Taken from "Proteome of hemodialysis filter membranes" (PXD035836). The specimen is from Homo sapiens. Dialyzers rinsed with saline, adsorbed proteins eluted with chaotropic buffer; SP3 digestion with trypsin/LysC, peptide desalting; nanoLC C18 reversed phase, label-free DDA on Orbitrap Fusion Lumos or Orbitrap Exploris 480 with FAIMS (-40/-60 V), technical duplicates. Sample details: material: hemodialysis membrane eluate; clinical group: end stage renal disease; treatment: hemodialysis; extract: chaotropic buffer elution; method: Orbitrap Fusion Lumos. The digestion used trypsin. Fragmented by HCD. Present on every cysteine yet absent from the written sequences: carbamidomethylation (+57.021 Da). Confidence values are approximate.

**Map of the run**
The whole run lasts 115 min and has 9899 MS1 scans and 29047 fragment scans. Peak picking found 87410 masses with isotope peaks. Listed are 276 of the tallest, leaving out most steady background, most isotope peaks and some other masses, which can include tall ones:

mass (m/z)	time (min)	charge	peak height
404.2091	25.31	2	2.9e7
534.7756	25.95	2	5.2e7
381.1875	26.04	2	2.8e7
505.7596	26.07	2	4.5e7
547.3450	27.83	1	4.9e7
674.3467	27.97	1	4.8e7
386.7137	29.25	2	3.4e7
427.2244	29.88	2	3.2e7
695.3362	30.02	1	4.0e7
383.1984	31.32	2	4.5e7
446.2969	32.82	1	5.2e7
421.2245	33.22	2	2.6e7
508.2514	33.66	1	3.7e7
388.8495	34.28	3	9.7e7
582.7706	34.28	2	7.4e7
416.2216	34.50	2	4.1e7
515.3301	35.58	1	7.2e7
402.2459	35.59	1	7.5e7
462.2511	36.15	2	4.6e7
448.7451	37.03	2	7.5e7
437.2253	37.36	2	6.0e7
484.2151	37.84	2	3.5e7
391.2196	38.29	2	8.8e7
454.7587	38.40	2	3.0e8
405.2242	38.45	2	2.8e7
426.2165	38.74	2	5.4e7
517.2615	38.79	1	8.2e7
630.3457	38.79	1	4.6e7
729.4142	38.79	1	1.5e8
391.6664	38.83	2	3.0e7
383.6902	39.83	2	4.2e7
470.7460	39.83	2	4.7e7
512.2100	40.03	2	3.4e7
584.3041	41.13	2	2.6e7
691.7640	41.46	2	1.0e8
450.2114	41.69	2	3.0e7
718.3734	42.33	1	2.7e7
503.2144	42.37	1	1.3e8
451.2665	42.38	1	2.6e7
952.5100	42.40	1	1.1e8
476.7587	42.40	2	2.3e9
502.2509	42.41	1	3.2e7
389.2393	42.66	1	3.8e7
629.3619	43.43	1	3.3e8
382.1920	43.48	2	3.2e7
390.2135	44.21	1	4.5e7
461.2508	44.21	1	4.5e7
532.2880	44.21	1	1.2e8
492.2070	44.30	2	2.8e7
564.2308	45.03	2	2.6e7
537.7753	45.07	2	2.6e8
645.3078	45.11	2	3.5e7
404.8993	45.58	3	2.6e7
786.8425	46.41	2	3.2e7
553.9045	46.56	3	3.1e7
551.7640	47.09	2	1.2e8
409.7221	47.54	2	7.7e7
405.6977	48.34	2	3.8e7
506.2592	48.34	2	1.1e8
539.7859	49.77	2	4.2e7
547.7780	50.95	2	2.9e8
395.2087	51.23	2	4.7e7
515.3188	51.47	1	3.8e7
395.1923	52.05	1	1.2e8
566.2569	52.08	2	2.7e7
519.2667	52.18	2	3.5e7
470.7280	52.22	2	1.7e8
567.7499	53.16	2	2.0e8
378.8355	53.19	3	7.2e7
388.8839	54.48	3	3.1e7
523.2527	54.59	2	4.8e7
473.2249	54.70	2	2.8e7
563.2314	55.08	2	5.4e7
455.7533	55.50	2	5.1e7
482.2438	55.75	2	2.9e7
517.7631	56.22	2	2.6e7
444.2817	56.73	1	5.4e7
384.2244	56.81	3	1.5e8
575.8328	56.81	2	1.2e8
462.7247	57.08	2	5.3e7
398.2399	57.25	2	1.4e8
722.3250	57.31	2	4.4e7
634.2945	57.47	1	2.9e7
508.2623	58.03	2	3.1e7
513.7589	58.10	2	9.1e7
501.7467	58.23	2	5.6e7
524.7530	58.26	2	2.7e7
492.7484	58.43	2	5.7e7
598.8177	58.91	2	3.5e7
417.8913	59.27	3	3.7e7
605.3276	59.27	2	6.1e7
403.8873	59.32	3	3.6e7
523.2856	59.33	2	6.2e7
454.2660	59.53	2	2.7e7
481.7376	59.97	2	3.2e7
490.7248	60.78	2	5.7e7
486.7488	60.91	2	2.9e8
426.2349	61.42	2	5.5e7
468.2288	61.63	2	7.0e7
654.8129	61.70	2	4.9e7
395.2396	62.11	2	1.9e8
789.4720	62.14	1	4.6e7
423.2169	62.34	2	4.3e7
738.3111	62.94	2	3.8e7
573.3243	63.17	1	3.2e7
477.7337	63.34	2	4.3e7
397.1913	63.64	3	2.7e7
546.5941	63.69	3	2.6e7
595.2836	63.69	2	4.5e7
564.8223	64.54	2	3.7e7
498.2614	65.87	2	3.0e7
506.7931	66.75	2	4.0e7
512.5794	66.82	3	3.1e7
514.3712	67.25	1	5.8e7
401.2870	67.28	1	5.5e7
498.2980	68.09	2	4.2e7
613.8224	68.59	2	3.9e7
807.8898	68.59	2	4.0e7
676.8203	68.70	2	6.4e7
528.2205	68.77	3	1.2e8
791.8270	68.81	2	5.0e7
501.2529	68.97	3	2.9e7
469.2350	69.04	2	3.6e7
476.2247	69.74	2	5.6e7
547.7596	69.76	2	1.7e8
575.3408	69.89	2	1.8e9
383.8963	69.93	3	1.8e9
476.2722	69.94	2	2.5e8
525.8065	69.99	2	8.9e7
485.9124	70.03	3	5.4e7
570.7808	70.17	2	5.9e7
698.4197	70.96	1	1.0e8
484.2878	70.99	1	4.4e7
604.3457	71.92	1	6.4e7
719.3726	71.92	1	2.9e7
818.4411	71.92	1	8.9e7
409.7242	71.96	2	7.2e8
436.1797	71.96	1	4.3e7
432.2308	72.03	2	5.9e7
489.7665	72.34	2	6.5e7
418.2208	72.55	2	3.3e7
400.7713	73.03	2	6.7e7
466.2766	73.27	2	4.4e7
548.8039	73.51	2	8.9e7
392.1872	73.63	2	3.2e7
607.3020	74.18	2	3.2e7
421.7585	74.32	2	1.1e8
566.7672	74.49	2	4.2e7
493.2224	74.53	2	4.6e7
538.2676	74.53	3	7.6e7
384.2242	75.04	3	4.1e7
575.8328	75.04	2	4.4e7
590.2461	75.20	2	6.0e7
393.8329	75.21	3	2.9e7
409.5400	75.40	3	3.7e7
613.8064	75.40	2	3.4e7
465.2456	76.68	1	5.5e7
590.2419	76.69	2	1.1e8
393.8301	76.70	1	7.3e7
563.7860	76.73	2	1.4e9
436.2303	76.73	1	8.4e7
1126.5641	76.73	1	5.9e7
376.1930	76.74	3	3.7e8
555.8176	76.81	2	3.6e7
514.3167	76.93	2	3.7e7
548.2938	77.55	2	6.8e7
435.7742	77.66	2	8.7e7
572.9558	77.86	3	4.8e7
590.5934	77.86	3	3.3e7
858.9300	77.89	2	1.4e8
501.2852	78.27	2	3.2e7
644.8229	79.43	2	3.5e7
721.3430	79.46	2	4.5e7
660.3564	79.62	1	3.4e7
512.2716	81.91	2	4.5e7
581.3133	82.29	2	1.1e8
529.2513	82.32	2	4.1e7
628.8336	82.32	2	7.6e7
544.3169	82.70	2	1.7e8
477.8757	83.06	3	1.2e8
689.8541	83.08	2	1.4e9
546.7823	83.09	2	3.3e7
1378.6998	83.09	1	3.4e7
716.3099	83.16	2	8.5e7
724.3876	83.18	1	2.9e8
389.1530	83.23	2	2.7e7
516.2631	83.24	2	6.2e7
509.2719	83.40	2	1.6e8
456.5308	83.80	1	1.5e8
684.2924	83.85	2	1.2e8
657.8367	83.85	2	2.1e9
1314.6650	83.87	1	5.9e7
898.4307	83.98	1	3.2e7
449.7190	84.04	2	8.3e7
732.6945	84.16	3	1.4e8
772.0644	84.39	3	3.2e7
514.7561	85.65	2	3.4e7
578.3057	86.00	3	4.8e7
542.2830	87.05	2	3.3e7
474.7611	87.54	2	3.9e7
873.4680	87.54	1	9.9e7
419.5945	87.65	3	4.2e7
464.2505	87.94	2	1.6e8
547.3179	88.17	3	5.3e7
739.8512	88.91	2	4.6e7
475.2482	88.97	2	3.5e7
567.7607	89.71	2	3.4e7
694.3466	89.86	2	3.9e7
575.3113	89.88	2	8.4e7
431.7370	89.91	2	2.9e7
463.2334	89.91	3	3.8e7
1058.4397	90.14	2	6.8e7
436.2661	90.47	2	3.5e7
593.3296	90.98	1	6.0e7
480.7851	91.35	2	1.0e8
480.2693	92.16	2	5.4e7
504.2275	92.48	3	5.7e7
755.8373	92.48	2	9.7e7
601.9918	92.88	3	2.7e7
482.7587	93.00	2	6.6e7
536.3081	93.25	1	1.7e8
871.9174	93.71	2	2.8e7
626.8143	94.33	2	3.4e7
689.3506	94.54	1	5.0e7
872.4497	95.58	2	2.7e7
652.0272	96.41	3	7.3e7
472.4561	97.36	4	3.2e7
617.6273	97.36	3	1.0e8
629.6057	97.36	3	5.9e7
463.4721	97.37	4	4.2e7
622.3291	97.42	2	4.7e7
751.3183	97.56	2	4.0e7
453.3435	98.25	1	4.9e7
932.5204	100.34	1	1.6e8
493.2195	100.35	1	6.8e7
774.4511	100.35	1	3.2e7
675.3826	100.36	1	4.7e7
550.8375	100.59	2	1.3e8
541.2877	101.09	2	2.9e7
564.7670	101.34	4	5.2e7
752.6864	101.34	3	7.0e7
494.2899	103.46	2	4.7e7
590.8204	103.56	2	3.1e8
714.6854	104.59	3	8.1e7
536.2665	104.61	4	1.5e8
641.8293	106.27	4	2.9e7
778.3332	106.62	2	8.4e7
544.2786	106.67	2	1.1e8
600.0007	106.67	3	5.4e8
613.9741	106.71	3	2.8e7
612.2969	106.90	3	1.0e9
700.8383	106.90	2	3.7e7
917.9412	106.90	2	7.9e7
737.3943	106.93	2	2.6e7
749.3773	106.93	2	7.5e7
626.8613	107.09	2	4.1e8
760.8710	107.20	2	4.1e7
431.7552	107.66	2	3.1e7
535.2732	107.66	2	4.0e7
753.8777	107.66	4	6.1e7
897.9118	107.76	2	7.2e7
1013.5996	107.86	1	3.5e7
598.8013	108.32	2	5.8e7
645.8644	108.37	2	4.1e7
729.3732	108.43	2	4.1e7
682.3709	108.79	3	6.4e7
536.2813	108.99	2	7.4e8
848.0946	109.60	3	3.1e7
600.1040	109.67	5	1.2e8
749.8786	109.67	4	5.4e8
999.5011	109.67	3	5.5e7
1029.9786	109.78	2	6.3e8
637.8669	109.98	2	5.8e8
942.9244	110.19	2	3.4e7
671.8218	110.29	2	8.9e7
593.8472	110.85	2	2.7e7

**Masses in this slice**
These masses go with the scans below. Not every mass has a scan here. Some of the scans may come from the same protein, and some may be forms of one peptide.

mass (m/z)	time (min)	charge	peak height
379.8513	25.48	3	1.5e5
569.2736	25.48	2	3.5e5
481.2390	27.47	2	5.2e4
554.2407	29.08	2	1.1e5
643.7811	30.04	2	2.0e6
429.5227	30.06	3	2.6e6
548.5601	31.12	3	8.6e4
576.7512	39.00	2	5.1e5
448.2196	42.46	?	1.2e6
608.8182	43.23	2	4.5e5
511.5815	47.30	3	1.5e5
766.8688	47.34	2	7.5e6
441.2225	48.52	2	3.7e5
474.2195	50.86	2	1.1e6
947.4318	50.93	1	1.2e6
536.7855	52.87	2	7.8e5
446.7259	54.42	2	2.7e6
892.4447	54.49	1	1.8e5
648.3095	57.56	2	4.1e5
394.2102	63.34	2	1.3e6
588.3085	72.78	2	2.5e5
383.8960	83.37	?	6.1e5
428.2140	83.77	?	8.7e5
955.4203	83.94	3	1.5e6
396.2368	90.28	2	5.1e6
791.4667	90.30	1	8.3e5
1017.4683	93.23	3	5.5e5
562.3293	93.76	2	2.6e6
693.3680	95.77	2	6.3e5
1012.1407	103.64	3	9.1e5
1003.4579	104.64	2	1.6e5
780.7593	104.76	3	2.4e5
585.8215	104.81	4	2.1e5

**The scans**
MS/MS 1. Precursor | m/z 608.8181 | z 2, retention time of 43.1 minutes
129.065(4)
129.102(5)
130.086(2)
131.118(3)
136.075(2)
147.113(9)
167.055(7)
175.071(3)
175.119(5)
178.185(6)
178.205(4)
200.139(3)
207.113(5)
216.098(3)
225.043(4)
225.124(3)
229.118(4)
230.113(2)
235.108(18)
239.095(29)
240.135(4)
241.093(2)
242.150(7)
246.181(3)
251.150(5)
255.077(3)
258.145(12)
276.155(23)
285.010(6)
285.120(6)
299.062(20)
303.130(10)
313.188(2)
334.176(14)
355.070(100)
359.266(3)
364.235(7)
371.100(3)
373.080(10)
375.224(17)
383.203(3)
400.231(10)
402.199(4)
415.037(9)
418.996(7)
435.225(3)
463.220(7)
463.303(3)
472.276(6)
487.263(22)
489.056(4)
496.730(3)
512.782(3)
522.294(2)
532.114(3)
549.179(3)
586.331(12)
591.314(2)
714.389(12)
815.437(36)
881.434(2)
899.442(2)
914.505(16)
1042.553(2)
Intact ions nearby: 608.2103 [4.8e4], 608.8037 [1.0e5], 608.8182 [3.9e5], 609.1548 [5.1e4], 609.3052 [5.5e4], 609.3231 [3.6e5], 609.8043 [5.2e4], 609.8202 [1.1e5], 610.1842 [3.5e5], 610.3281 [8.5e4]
Best hit: SSQVTQVSPQR, probability 99%
From: Integrin beta-3 (ITGB3, P05106)
Fragment assignments: 175.071 = b2; 175.119 = y1; 285.120 = b3-H2O; 303.130 = b3; 383.203 = y3-NH3; 400.231 = y3; 402.199 = b4; 487.263 = y4; 512.782 = y9-H2O++; 586.331 = y5; 714.389 = y6; 815.437 = y7; 914.505 = y8

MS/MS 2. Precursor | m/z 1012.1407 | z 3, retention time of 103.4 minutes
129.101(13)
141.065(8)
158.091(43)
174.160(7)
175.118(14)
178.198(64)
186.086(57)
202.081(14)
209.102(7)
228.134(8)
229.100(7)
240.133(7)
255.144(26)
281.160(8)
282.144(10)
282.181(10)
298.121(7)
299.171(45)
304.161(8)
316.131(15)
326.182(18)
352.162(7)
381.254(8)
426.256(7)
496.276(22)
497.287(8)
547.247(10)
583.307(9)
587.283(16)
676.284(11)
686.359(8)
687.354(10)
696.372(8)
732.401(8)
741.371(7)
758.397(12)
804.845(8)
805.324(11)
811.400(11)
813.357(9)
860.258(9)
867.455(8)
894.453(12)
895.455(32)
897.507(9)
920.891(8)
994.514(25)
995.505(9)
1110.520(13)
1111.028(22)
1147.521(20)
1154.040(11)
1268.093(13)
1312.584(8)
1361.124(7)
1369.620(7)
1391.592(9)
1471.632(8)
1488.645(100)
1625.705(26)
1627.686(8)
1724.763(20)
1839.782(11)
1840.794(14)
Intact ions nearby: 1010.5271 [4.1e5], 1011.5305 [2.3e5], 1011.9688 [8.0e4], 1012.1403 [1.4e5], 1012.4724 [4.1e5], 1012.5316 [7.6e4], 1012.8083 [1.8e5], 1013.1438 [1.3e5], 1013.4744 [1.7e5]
Best hit: NAINSPMSPALVDVHPEDTQLEENEER, probability 99%
From: Beta-parvin (PARVB, Q9HBI1)
Fragment assignments: 158.091 = a2; 175.118 = y1; 186.086 = b2; 202.081 = int. NS; 228.134 = int. IN; 229.100 = int. PM; 281.160 = b3-H2O; 282.144 = b3-NH3; 282.181 = int. PAL; 298.121 = int. SPM-H2O; 299.171 = b3; 304.161 = y2; 316.131 = int. SPM; 352.162 = int. DVH; 496.276 = int. PALVD; 547.247 = y4; 676.284 = y5; 804.845 = y13-NH3++; 805.324 = y6; 813.357 = y13++; 1110.520 = y19++; 1111.028 = y19++ isotope; 1147.521 = y9; 1154.040 = y20++; 1268.093 = y22++; 1391.592 = y11; 1471.632 = y12-NH3; 1488.645 = y12; 1625.705 = y13; 1724.763 = y14; 1839.782 = y15; 1840.794 = y15 isotope

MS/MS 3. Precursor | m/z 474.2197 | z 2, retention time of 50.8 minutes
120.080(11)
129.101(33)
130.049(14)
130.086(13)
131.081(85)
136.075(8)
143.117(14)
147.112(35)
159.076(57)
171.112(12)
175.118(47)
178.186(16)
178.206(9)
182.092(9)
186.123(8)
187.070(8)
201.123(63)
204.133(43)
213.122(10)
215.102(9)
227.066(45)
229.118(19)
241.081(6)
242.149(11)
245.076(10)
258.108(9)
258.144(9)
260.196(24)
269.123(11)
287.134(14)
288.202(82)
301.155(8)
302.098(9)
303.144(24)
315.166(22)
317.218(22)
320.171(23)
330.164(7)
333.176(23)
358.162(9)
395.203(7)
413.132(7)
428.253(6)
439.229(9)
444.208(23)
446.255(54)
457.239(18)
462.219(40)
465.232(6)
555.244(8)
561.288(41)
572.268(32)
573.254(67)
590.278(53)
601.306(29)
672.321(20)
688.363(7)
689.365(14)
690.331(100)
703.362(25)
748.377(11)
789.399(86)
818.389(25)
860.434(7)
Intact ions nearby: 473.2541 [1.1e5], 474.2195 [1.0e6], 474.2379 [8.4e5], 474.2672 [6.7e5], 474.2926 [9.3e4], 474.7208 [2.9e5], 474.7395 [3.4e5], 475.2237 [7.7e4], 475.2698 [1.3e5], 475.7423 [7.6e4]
Best hit: (ac)-SDLQEEGK, probability 99%
From: Beta-parvin (PARVB, Q9HBI1)
Fragment assignments: 129.101 = y1-H2O; 130.049 = b1; 130.086 = y1-NH3; 147.112 = y1; 186.123 = y2-H2O; 204.133 = y2; 227.066 = b2-H2O; 245.076 = b2; 315.166 = y3-H2O; 330.164 = a3; 333.176 = y3; 358.162 = b3; 444.208 = y4-H2O; 462.219 = y4; 572.268 = y5-H2O; 573.254 = y5-NH3; 590.278 = y5; 703.362 = y6; 818.389 = y7

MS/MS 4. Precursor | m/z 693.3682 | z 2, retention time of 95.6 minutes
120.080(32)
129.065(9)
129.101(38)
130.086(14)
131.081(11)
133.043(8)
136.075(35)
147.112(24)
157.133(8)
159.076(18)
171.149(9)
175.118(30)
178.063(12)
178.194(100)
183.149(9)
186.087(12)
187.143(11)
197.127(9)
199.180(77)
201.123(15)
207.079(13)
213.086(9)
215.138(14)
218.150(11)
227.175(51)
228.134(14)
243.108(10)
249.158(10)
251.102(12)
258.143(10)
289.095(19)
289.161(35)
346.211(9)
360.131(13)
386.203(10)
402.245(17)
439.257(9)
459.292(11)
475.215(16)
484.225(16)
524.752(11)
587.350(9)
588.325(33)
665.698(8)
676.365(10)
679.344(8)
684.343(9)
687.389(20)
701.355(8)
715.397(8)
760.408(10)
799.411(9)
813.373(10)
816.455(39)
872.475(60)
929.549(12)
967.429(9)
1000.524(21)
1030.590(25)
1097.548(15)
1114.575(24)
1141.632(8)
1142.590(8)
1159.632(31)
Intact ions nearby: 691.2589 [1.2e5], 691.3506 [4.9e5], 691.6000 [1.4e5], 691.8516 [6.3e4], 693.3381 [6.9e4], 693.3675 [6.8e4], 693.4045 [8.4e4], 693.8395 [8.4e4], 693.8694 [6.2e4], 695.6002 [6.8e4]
Best hit: SALNQGQVWIGGR, probability 99%
From: Bone marrow proteoglycan (PRG2, P13727)
Fragment assignments: 131.081 = a2; 159.076 = b2; 175.118 = y1; 228.134 = int. IGG; 289.161 = y3; 386.203 = b4; 402.245 = y4; 588.325 = y5; 687.389 = y6; 872.475 = y8; 1000.524 = y9; 1097.548 = y10-NH3; 1114.575 = y10

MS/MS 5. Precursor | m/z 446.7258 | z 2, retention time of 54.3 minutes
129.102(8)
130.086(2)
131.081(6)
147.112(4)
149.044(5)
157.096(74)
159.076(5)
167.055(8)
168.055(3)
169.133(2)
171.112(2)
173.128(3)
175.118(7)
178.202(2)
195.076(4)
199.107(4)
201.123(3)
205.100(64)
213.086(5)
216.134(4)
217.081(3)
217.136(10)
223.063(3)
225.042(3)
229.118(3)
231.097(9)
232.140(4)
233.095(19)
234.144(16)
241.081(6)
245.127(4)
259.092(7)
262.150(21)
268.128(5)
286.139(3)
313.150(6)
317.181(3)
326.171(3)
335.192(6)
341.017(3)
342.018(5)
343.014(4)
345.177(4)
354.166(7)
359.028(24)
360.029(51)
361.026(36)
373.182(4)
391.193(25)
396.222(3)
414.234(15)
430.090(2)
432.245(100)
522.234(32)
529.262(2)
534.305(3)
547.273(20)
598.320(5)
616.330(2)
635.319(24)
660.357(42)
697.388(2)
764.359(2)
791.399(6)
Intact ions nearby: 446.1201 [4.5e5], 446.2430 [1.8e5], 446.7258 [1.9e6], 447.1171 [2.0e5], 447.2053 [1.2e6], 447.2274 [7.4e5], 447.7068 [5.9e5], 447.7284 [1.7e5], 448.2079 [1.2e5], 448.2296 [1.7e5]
Best hit: TMIDPTSK, probability 99%
From: Beta-parvin (PARVB, Q9HBI1)
Fragment assignments: 129.102 = y1-H2O; 130.086 = y1-NH3; 147.112 = y1; 205.100 = a2; 216.134 = y2-H2O; 233.095 = b2; 234.144 = y2; 268.128 = int. PTS-H2O; 286.139 = int. PTS; 317.181 = y3-H2O; 326.171 = int. IDP; 335.192 = y3; 414.234 = y4-H2O; 432.245 = y4; 529.262 = y5-H2O; 547.273 = y5; 660.357 = y6; 791.399 = y7

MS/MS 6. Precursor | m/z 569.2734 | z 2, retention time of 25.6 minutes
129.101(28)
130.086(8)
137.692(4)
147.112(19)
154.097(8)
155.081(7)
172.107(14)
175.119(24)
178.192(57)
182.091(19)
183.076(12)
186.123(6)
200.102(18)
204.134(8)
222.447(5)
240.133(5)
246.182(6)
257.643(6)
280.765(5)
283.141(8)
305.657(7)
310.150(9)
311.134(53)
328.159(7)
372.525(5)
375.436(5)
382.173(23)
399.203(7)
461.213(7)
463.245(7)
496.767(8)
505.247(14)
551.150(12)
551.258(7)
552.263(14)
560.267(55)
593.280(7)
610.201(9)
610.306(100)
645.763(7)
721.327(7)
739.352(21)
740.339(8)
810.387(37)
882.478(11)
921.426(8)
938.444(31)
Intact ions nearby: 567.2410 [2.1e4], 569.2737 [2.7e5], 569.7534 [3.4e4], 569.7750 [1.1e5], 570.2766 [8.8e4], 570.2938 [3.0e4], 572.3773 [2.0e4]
Best hit: QAQAEPNSHR, probability 99%
From: Integrin beta-3 (ITGB3, P05106)
Fragment assignments: 172.107 = a2; 175.119 = y1; 182.091 = b2-H2O; 183.076 = b2-NH3; 200.102 = b2; 305.657 = y5++; 310.150 = b3-H2O; 311.134 = b3-NH3; 328.159 = b3; 382.173 = b4-NH3; 399.203 = b4; 461.213 = y8-NH3++; 505.247 = y9++; 560.267 = p-H2O++; 593.280 = y5-NH3; 610.306 = y5; 721.327 = b7-H2O; 739.352 = y6; 810.387 = y7; 921.426 = y8-NH3; 938.444 = y8

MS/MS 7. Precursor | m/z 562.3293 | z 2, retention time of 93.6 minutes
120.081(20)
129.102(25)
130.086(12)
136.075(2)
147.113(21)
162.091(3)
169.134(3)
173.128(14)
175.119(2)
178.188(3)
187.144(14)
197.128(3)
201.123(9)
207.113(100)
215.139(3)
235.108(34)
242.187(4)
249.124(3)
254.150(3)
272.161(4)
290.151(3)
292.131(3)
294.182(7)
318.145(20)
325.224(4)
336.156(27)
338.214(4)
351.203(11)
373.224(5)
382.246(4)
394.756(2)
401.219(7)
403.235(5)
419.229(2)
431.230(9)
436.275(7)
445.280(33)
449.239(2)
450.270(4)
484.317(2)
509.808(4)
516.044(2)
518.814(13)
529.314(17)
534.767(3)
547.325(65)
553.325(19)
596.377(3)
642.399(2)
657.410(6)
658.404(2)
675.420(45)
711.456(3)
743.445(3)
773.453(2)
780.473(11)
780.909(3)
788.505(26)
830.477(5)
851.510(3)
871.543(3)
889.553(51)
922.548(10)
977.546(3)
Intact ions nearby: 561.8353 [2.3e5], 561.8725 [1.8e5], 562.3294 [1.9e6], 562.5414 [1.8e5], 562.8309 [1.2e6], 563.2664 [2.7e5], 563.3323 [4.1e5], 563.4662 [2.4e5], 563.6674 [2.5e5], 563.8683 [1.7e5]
Best hit: SFTIKPVGFK, probability 99%
From: Integrin beta-3 (ITGB3, P05106)
Fragment assignments: 120.081 = imm F; 129.102 = y1-H2O; 130.086 = y1-NH3; 147.113 = y1; 169.134 = int. PV-CO; 187.144 = int. TI-CO; 197.128 = int. PV; 207.113 = a2; 215.139 = int. TI; 235.108 = b2; 242.187 = int. IK; 249.124 = int. FT; 254.150 = int. PVG; 294.182 = y2; 318.145 = b3-H2O; 325.224 = int. KPV; 336.156 = b3; 338.214 = y6++; 351.203 = y3; 382.246 = int. KPVG; 394.756 = y7++; 401.219 = int. PVGF; 431.230 = b4-H2O; 436.275 = y8-H2O++; 445.280 = y8++; 449.239 = b4; 450.270 = y4; 509.808 = y9-H2O++; 518.814 = y9++; 547.325 = y5; 553.325 = p-H2O++; 675.420 = y6; 773.453 = b7; 788.505 = y7; 830.477 = b8; 871.543 = y8-H2O; 889.553 = y8; 977.546 = b9

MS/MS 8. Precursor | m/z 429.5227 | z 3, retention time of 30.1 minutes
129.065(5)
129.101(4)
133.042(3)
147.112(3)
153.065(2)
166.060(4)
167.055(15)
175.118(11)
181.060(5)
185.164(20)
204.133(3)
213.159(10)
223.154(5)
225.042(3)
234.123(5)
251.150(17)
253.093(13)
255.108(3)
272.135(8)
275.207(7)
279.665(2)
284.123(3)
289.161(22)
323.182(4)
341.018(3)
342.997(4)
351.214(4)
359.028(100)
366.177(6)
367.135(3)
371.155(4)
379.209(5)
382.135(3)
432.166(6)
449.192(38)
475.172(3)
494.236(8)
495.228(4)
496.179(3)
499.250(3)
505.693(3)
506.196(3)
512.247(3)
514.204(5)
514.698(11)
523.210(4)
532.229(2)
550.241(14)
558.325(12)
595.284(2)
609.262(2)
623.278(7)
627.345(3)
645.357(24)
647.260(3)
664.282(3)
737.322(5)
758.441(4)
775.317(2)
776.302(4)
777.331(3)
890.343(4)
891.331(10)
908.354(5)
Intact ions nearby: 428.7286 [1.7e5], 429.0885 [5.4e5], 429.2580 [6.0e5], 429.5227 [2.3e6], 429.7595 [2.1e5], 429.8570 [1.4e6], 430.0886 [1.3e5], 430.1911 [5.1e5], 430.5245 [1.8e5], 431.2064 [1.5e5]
Best hit: GALHDENTCNR, probability 99%
From: Integrin beta-3 (ITGB3, P05106)
Fragment assignments: 129.065 = b2; 133.042 = imm C(cam); 175.118 = y1; 272.135 = y2-NH3; 289.161 = y2; 351.214 = a4; 366.177 = int. LHD; 379.209 = b4; 382.135 = int. HDE; 432.166 = y3-NH3; 449.192 = y3; 494.236 = b5; 496.179 = int. HDEN; 514.204 = y8-H2O++; 514.698 = y8-NH3++; 523.210 = y8++; 532.229 = y4-H2O; 550.241 = y4; 595.284 = a6; 623.278 = b6; 647.260 = y5-NH3; 664.282 = y5; 737.322 = b7; 775.317 = y6-H2O; 776.302 = y6-NH3; 890.343 = y7-H2O; 891.331 = y7-NH3; 908.354 = y7

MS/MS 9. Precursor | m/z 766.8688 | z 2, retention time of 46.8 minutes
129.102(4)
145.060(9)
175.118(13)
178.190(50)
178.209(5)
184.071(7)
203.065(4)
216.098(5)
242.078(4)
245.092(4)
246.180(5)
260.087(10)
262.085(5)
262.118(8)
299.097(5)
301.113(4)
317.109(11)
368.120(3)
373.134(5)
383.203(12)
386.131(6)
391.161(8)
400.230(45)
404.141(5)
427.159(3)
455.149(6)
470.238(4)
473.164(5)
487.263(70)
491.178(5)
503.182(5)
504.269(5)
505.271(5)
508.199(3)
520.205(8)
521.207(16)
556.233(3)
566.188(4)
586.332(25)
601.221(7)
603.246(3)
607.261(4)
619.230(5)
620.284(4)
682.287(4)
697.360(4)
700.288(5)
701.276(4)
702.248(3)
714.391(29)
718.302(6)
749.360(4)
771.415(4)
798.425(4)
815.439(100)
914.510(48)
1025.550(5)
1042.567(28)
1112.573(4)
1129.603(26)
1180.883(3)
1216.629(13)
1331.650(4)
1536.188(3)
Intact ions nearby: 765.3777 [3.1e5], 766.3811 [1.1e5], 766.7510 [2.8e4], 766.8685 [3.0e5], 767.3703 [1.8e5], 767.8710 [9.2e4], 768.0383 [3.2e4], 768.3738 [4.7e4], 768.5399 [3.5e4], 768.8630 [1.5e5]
Compared with scan 1, the neutral mass is about 316.10 Da heavier. The peaks in common include that scan's y1, y3, y4, y5, y6, y7 and y8. Moved by the same mass: that scan's b2 to 491.178 (b6 here), b3 to 619.230 (b7 here), b4 to 718.302 (b8 here).
Best hit: GSGDSSQVTQVSPQR, probability 99%
From: Integrin beta-3 (ITGB3, P05106)
Fragment assignments: 145.060 = b2; 175.118 = y1; 184.071 = b3-H2O; 203.065 = int. DS; 216.098 = int. SQ; 242.078 = int. SGD-H2O; 260.087 = int. SGD; 299.097 = b4-H2O; 317.109 = b4; 383.203 = y3-NH3; 386.131 = b5-H2O; 400.230 = y3; 404.141 = b5; 470.238 = y4-NH3; 473.164 = b6-H2O; 487.263 = y4; 491.178 = b6; 586.332 = y5; 601.221 = b7-H2O; 619.230 = b7; 697.360 = y6-NH3; 700.288 = b8-H2O; 701.276 = b8-NH3; 714.391 = y6; 718.302 = b8; 815.439 = y7; 914.510 = y8; 1025.550 = y9-NH3; 1042.567 = y9; 1112.573 = y10-NH3; 1129.603 = y10; 1216.629 = y11; 1331.650 = y12

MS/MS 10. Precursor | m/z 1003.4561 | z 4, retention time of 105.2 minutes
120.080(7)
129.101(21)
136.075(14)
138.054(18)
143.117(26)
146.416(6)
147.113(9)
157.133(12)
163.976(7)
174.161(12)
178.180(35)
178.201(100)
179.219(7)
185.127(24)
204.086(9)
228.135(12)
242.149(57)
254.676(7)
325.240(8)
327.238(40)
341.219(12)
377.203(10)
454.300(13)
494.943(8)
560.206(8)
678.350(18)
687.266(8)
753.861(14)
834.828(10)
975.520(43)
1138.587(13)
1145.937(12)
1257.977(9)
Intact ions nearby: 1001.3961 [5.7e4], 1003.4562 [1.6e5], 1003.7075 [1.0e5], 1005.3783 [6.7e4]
Best hit: LAGIVQPNDGQCHVGSDNHYSASTTM(ox)DYPSLGLMTEK with an M+1 precursor, probability 45%; alternatively LAGIVQP(ox)NDGQCHVGSDNHYSASTTMDYPSLGLMTEK with an M+1 precursor, probability 5%
The fragments leave the site open.
From: Integrin beta-3 (ITGB3, P05106), if the peptide is right
Fragment assignments, assuming the first: 129.101 = y1-H2O; 136.075 = imm Y; 147.113 = y1; 157.133 = a2; 185.127 = b2; 242.149 = b3; 341.219 = int. IVQ; 377.203 = y3; 454.300 = b5; 678.350 = y6; 975.520 = y9; 1138.587 = y10

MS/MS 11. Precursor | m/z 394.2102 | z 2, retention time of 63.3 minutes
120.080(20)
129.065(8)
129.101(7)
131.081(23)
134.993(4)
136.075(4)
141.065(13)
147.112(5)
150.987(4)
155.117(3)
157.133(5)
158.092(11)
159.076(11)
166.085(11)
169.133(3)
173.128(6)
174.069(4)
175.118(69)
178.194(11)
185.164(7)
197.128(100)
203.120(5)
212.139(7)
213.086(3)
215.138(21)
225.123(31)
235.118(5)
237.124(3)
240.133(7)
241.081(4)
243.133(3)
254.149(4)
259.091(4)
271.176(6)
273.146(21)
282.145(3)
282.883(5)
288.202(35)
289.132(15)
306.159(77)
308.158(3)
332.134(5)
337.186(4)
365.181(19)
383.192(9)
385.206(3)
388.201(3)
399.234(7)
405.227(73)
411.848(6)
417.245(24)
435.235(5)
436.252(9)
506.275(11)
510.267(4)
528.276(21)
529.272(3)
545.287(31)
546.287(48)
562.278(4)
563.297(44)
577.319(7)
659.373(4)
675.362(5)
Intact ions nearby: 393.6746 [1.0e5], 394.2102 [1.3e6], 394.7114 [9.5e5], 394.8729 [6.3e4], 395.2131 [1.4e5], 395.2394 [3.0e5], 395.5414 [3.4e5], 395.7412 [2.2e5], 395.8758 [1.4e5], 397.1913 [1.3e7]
Best hit: (pyro)-ELGTVMR, probability 75%
From: Calmodulin-1 (CALM1, P0DP23) (or a close relative), if the peptide is right
Fragment assignments: 131.081 = int. GT-CO; 141.065 = int. GT-H2O; 158.092 = y1-NH3; 159.076 = int. GT; 175.118 = y1; 197.128 = a2; 225.123 = b2; 254.149 = a3; 273.146 = y5-H2O++; 282.145 = b3; 289.132 = y2-NH3; 306.159 = y2; 365.181 = b4-H2O; 383.192 = b4; 385.206 = p-H2O++; 388.201 = y3-NH3; 405.227 = y3; 506.275 = y4; 545.287 = y5-H2O; 563.297 = y5

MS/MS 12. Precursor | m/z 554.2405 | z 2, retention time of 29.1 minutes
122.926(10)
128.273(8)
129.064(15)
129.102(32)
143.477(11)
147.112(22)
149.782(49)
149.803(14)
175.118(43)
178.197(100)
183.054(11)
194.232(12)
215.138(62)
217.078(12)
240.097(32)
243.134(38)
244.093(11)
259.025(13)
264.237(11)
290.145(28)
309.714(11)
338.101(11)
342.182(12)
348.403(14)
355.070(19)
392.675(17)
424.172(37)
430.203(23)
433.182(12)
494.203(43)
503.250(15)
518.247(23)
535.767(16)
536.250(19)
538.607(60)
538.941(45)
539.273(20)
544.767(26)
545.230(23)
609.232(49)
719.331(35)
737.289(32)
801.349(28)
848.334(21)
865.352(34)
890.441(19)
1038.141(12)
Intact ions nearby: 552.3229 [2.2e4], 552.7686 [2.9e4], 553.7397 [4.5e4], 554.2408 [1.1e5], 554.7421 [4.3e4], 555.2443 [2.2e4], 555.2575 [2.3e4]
Best hit: LEQQDGM(ox)DR, probability 99%
From: Integrin beta-2 (ITGB2, P05107)
Fragment assignments: 175.118 = y1; 215.138 = a2; 243.134 = b2; 290.145 = y2; 424.172 = y7-H2O++; 430.203 = y4-CH4SO; 433.182 = y7++; 494.203 = y4; 545.230 = p-H2O++; 609.232 = y5; 737.289 = y6; 801.349 = y7-CH4SO; 848.334 = y7-NH3; 865.352 = y7

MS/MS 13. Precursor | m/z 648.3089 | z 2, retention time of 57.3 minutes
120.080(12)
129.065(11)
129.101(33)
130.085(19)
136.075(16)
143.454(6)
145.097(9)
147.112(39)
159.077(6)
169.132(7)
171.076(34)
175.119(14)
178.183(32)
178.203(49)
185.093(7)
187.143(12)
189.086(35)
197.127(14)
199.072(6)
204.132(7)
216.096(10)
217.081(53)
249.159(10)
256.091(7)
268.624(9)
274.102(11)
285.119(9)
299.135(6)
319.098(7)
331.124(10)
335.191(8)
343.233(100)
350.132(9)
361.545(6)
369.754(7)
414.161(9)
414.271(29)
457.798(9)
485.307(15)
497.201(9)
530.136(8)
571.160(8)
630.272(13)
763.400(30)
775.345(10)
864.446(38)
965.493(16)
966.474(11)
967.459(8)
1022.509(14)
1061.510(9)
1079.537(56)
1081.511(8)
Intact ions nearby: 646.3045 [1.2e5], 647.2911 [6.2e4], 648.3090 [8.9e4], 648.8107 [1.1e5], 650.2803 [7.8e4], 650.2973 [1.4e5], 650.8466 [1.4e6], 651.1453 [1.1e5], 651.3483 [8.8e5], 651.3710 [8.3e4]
Best hit: TDGGTTDYAAPVK, probability 99%
From: Immunoglobulin heavy variable 3-15 (IGHV3-15, A0A0B4J1V0)
Fragment assignments: 129.101 = y1-H2O; 130.085 = y1-NH3; 136.075 = imm Y; 147.112 = y1; 159.077 = int. GT; 169.132 = int. PV-CO; 189.086 = a2; 197.127 = int. PV; 199.072 = b2-H2O; 216.096 = int. GGT; 217.081 = b2; 256.091 = b3-H2O; 274.102 = b3; 331.124 = b4; 343.233 = y3; 350.132 = int. DYA; 414.161 = b5-H2O; 414.271 = y4; 485.307 = y5; 763.400 = y7; 864.446 = y8; 965.493 = y9; 1022.509 = y10; 1061.510 = y11-H2O; 1079.537 = y11

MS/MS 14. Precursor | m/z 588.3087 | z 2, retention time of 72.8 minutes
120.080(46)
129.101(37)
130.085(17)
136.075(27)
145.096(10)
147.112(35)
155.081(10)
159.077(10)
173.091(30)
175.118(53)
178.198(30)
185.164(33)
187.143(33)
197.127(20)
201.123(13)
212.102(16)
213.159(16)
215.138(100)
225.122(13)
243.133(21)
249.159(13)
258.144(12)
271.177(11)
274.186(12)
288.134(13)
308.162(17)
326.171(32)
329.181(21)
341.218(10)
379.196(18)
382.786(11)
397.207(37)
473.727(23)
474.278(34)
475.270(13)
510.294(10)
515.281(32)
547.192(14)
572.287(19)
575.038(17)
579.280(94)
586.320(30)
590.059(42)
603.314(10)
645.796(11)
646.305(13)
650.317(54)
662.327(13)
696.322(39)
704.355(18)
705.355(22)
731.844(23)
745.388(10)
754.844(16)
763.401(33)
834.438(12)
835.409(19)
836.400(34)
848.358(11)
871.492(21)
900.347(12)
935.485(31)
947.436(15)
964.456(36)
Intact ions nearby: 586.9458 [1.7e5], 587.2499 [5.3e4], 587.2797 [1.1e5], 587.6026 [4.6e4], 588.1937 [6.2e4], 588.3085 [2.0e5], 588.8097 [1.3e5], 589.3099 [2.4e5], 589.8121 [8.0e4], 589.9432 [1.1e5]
Best hit: IVQMTEAEVR, probability 85%
From: Serine/threonine-protein phosphatase PP1-beta catalytic subunit (PPP1CB, P62140)
Fragment assignments: 175.118 = y1; 185.164 = a2; 213.159 = b2; 274.186 = y2; 341.218 = b3; 603.314 = y5; 704.355 = y6

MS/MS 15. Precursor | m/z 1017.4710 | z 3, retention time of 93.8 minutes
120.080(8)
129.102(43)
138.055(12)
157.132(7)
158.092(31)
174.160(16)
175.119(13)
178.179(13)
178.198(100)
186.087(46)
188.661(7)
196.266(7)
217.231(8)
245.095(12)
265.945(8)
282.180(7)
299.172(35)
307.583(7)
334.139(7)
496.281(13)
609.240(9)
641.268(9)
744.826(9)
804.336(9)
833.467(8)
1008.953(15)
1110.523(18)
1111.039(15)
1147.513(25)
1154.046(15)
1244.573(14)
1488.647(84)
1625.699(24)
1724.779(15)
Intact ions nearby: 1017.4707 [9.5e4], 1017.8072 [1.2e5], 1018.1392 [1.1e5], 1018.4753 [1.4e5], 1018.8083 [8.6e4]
Compared with scan 2, this peptide measures about 15.99 Da heavier. Recurring here: that scan's b3, y1, y9, y12, y13, y14, y19++ and y20++.
Best hit: NAINSPM(ox)SPALVDVHPEDTQLEENEER, probability 90%
From: Beta-parvin (PARVB, Q9HBI1)
Fragment assignments: 158.092 = a2; 175.119 = y1; 186.087 = b2; 245.095 = int. PM(ox); 282.180 = int. PAL; 299.172 = b3; 744.826 = y12++; 1110.523 = y19++; 1147.513 = y9; 1154.046 = y20++; 1488.647 = y12; 1625.699 = y13; 1724.779 = y14

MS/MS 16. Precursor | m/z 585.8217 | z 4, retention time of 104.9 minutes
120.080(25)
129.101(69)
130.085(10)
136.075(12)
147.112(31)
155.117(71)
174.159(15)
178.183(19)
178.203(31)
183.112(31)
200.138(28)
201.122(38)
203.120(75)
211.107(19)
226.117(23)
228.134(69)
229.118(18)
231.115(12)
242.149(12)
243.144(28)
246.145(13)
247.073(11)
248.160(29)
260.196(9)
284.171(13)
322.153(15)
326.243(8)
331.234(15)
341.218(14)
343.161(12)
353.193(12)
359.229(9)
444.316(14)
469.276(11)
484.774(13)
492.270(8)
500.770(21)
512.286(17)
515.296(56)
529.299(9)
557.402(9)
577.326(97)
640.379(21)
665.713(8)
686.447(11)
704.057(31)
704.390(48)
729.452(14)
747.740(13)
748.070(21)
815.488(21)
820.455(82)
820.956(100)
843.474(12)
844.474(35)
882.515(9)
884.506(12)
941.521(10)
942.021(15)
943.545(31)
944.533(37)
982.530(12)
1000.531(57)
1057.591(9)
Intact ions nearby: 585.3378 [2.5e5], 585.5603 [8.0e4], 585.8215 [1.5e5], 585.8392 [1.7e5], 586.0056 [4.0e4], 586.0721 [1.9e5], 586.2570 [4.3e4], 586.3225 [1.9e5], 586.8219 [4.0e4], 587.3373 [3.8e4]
Best hit: VMDINKPGPLFKPENGLLETK, probability 99%
From: Vitamin K-dependent protein S (PROS1, P07225)
Fragment assignments: 120.080 = imm F; 129.101 = y1-H2O; 130.085 = y1-NH3; 147.112 = y1; 203.120 = a2; 231.115 = b2; 248.160 = y2; 343.161 = int. DIN; 500.770 = y9++; 512.286 = int. PGPLF; 640.379 = int. PGPLFK; 665.713 = y18+++; 704.057 = y19+++; 704.390 = y19+++ isotope; 747.740 = y20+++; 748.070 = y20+++ isotope; 820.455 = y15++; 820.956 = y15++ isotope; 884.506 = y16++; 941.521 = y17++; 942.021 = y17++ isotope; 982.530 = b18++; 1000.531 = y9

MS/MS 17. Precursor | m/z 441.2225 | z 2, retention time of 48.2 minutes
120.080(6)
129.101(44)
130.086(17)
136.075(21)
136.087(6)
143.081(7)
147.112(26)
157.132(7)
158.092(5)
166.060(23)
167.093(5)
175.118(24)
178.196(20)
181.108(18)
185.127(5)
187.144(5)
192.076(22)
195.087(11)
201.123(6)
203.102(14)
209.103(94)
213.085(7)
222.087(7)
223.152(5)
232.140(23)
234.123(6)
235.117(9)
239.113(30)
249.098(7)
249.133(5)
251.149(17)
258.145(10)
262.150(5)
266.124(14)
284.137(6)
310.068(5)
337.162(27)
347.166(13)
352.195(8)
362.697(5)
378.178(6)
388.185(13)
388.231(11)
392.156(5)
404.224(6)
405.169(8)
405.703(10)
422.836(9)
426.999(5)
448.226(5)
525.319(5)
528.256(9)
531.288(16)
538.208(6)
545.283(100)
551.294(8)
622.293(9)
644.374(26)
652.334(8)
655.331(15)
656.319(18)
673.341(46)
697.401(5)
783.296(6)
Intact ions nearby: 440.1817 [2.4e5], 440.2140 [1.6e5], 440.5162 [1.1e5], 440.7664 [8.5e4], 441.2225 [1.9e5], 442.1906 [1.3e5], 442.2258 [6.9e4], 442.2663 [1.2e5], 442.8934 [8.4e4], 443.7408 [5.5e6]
Best hit: AHQPWSR, probability 99%
From: Bone marrow proteoglycan (PRG2, P13727)
Fragment assignments: 158.092 = y1-NH3; 175.118 = y1; 181.108 = a2; 209.103 = b2; 262.150 = y2; 337.162 = b3; 405.703 = y6++; 448.226 = y3; 528.256 = y4-NH3; 545.283 = y4; 655.331 = y5-H2O; 656.319 = y5-NH3; 673.341 = y5

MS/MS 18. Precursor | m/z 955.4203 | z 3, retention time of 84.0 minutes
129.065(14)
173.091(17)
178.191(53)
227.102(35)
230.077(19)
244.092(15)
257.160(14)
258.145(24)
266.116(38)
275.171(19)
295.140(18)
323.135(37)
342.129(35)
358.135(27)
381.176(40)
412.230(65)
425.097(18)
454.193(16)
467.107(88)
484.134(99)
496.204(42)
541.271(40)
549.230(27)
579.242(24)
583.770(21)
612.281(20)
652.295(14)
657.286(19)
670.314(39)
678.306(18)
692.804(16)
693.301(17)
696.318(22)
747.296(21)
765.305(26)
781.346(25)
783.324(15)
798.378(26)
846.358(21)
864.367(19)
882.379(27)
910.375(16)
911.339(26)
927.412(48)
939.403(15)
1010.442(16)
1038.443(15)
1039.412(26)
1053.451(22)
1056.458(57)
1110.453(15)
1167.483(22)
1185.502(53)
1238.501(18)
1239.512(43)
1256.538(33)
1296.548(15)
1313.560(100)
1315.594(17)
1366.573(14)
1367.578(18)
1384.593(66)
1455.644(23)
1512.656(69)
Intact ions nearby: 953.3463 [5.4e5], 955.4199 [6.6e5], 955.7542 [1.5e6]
Best hit: EGPGPEDTVQDNLGAAGAEEEQEEHQK, probability 99%
From: Lymphocyte-specific protein 1 (LSP1, P33241)
Fragment assignments: 129.065 = int. GA; 227.102 = int. PE; 230.077 = int. DN; 244.092 = int. QD; 257.160 = y2-H2O; 258.145 = y2-NH3; 266.116 = b3-H2O; 275.171 = y2; 323.135 = b4-H2O; 342.129 = int. PED; 358.135 = int. QDN; 381.176 = int. PGPE; 412.230 = y3; 496.204 = int. PGPED; 541.271 = y4; 549.230 = b6-H2O; 657.286 = y11++; 670.314 = y5; 692.804 = y12++; 693.301 = y12++ isotope; 765.305 = b8-H2O; 781.346 = y6-NH3; 783.324 = b8; 798.378 = y6; 864.367 = b9-H2O; 882.379 = b9; 927.412 = y7; 1010.442 = b10; 1038.443 = y8-H2O; 1056.458 = y8; 1167.483 = y9-H2O; 1185.502 = y9; 1239.512 = b12; 1256.538 = y10; 1296.548 = y11-NH3; 1313.560 = y11; 1366.573 = y12-H2O; 1367.578 = y12-NH3; 1384.593 = y12; 1455.644 = y13; 1512.656 = y14

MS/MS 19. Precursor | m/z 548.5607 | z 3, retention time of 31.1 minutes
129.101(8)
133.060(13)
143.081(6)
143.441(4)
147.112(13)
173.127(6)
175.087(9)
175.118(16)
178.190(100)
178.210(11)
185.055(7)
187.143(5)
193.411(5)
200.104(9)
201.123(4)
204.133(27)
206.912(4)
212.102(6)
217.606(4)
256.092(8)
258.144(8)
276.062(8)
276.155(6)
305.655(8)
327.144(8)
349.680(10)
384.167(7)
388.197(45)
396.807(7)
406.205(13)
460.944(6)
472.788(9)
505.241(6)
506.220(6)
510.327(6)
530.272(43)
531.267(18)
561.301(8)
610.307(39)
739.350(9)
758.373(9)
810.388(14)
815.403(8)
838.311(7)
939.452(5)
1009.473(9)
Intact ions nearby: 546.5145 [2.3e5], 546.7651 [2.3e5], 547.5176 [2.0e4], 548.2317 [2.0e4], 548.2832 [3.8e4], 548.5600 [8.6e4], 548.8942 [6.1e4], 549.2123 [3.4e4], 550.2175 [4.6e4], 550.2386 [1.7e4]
Compared with scan 6, the neutral mass is about 506.13 Da heavier. The peaks in common include scan 6's y1, y5, y5++, y6, y7 and y9++.
Best hit: DCACQAQAEPNSHR, probability 90%
From: Integrin beta-3 (ITGB3, P05106)
Fragment assignments: 175.118 = y1; 200.104 = y3++; 276.062 = b2; 305.655 = y5++; 505.241 = y9++; 610.307 = y5; 739.350 = y6; 810.388 = y7; 1009.473 = y9

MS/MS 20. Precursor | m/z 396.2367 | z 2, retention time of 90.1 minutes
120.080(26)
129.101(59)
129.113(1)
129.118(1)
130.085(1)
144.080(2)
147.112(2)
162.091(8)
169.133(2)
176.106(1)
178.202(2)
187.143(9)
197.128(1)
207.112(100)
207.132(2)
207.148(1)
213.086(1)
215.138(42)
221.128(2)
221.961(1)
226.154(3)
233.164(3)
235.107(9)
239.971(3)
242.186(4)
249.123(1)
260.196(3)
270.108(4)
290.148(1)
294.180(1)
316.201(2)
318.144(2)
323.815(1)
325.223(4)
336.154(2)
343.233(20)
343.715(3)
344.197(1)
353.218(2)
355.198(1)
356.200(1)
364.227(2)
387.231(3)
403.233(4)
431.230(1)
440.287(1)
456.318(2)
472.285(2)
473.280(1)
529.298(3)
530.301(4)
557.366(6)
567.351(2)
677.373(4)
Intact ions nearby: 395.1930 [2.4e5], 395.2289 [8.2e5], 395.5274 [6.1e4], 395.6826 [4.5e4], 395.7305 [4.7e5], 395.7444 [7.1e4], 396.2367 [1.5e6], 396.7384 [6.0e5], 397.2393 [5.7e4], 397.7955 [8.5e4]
Compared with scan 7, this peptide measures about 332.19 Da lighter. Recurring here: that scan's b2 and b3. Shifted by that mass: that scan's y5 to 215.138 (y2 here), y6 to 343.233 (y3 here), y7 to 456.318 (y4 here), y8 to 557.366 (y5 here).
Best hit: SFTIKPV, probability 90%
From: Integrin beta-3 (ITGB3, P05106)
Fragment assignments: 120.080 = imm F; 197.128 = y2-H2O; 207.112 = a2; 215.138 = y2; 221.128 = int. FT-CO; 226.154 = int. KP; 235.107 = b2; 242.186 = int. IK; 249.123 = int. FT; 318.144 = b3-H2O; 325.223 = y3-H2O; 336.154 = b3; 343.233 = y3; 343.715 = y6-H2O++; 387.231 = p-H2O++; 431.230 = b4-H2O; 440.287 = int. TIKP; 456.318 = y4; 557.366 = y5

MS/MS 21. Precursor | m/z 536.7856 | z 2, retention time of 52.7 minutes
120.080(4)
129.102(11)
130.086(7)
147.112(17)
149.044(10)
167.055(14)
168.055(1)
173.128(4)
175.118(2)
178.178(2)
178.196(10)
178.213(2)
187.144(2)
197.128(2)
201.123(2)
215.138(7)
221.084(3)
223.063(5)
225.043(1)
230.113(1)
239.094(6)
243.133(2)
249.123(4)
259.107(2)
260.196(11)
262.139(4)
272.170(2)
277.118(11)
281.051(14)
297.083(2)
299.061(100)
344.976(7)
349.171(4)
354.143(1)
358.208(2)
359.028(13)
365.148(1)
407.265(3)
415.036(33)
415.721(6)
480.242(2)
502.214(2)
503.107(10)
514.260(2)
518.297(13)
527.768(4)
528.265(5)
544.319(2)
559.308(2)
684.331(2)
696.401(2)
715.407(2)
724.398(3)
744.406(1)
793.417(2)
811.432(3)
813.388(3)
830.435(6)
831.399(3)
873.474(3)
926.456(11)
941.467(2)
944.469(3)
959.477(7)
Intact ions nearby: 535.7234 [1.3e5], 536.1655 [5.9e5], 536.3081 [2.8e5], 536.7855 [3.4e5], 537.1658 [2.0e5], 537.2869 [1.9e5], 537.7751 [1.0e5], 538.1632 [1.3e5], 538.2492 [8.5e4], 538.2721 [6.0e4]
Best hit: LEDRPLSDK, probability 99%
From: Integrin beta-3 (ITGB3, P05106)
Fragment assignments: 129.102 = y1-H2O; 130.086 = y1-NH3; 147.112 = y1; 215.138 = a2; 243.133 = b2; 249.123 = b4-NH3++; 262.139 = y2; 349.171 = y3; 358.208 = y6++; 415.721 = y7++; 480.242 = y8++; 514.260 = b4; 559.308 = y5; 696.401 = a6; 715.407 = y6; 724.398 = b6; 793.417 = b7-H2O; 811.432 = b7; 830.435 = y7; 926.456 = b8; 941.467 = y8-H2O; 959.477 = y8

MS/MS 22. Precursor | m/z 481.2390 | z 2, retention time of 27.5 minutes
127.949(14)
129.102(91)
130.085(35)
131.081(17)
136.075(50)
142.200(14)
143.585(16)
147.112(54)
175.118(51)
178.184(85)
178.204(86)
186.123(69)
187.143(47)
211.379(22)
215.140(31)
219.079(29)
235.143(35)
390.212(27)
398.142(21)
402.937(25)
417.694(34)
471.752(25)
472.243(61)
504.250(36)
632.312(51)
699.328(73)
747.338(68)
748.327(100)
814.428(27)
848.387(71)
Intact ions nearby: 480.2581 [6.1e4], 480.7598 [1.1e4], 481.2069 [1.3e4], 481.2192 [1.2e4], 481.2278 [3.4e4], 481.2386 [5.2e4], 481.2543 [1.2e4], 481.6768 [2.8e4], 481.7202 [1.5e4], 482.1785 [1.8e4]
Best hit: LTDQTNNR, probability 99%
From: Maltase-glucoamylase (MGAM, O43451)
Fragment assignments: 175.118 = y1; 187.143 = a2; 215.140 = b2; 504.250 = y4; 632.312 = y5; 747.338 = y6; 848.387 = y7

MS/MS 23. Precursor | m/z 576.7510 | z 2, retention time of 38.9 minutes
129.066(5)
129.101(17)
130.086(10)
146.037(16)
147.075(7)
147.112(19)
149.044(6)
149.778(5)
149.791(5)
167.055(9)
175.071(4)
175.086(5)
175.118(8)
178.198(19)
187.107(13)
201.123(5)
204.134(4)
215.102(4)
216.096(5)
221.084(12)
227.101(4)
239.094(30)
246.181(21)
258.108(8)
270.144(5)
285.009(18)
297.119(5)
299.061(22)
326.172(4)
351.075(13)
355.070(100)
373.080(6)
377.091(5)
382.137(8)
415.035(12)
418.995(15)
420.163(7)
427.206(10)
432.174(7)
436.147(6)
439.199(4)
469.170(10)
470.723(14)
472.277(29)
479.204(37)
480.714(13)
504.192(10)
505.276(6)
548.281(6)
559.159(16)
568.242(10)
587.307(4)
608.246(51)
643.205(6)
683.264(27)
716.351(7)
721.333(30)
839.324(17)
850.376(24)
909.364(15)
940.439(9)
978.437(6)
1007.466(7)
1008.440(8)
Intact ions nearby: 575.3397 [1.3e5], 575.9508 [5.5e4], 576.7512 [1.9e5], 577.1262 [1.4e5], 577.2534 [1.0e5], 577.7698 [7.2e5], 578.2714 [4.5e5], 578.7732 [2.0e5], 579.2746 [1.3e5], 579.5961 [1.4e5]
Best hit: SSQELEGSCR, probability 99%
From: Integrin beta-2 (ITGB2, P05107)
Fragment assignments: 147.075 = a2; 175.071 = b2; 175.118 = y1; 432.174 = b4; 479.204 = y4; 480.714 = y8-H2O++; 568.242 = p-NH3++; 608.246 = y5; 721.333 = y6; 850.376 = y7; 978.437 = y8

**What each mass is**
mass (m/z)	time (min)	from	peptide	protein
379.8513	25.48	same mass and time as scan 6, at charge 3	QAQAEPNSHR	ITGB3
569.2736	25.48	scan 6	QAQAEPNSHR	ITGB3
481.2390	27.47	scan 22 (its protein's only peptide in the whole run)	LTDQTNNR	MGAM (rests on one peptide)
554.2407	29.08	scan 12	LEQQDGM(ox)DR	ITGB2
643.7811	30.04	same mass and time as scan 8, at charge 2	GALHDENTCNR	ITGB3
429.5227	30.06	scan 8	GALHDENTCNR	ITGB3
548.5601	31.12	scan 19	DCACQAQAEPNSHR	ITGB3
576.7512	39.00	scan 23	SSQELEGSCR	ITGB2
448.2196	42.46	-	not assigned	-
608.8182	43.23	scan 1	SSQVTQVSPQR	ITGB3
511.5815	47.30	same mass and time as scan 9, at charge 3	GSGDSSQVTQVSPQR	ITGB3
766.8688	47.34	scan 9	GSGDSSQVTQVSPQR	ITGB3
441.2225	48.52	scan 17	AHQPWSR	PRG2
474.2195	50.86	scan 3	(ac)-SDLQEEGK	PARVB
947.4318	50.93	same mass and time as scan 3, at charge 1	(ac)-SDLQEEGK	PARVB
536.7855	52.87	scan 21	LEDRPLSDK	ITGB3
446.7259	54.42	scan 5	TMIDPTSK	PARVB
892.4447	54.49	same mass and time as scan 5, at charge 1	TMIDPTSK	PARVB
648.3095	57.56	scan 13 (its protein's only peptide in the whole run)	TDGGTTDYAAPVK	IGHV3-15 (rests on one peptide)
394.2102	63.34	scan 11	(pyro)-ELGTVMR (uncertain)	CALM1 (or a close relative), if the peptide is right
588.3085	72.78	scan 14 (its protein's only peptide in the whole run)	IVQMTEAEVR	PPP1CB (rests on one peptide)
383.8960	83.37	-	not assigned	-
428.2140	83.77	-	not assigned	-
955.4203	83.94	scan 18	EGPGPEDTVQDNLGAAGAEEEQEEHQK	LSP1
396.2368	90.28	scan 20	SFTIKPV	ITGB3
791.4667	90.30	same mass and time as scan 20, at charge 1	SFTIKPV	ITGB3
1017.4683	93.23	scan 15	NAINSPM(ox)SPALVDVHPEDTQLEENEER	PARVB
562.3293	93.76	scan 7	SFTIKPVGFK	ITGB3
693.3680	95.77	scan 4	SALNQGQVWIGGR	PRG2
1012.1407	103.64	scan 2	NAINSPMSPALVDVHPEDTQLEENEER	PARVB
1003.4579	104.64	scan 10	LAGIVQPNDGQCHVGSDNHYSASTTM(ox)DYPSLGLMTEK with an M+1 precursor (only a guess)	ITGB3, if the peptide is right
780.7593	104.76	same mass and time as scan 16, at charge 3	VMDINKPGPLFKPENGLLETK	PROS1
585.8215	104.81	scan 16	VMDINKPGPLFKPENGLLETK	PROS1

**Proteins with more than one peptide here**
- Scans 1, 6, 7, 8, 9, 19, 20 and 21: 8 peptides of Integrin beta-3 (ITGB3, P05106). These scans cover residues 90-113, 439-448, 460-473 and 649-659 of its 788 residues. Scan 10 may belong here too.
- Scans 2, 3, 5 and 15: 3 peptides of Beta-parvin (PARVB, Q9HBI1). These scans cover residues 39-81 of its 364 residues.
- Scans 4 and 17: 2 peptides of Bone marrow proteoglycan (PRG2, P13727). These scans cover residues 150-162 and 187-193 of its 222 residues.
- Scans 12 and 23: 2 peptides of Integrin beta-2 (ITGB2, P05107). These scans cover residues 489-498 and 676-684 of its 769 residues.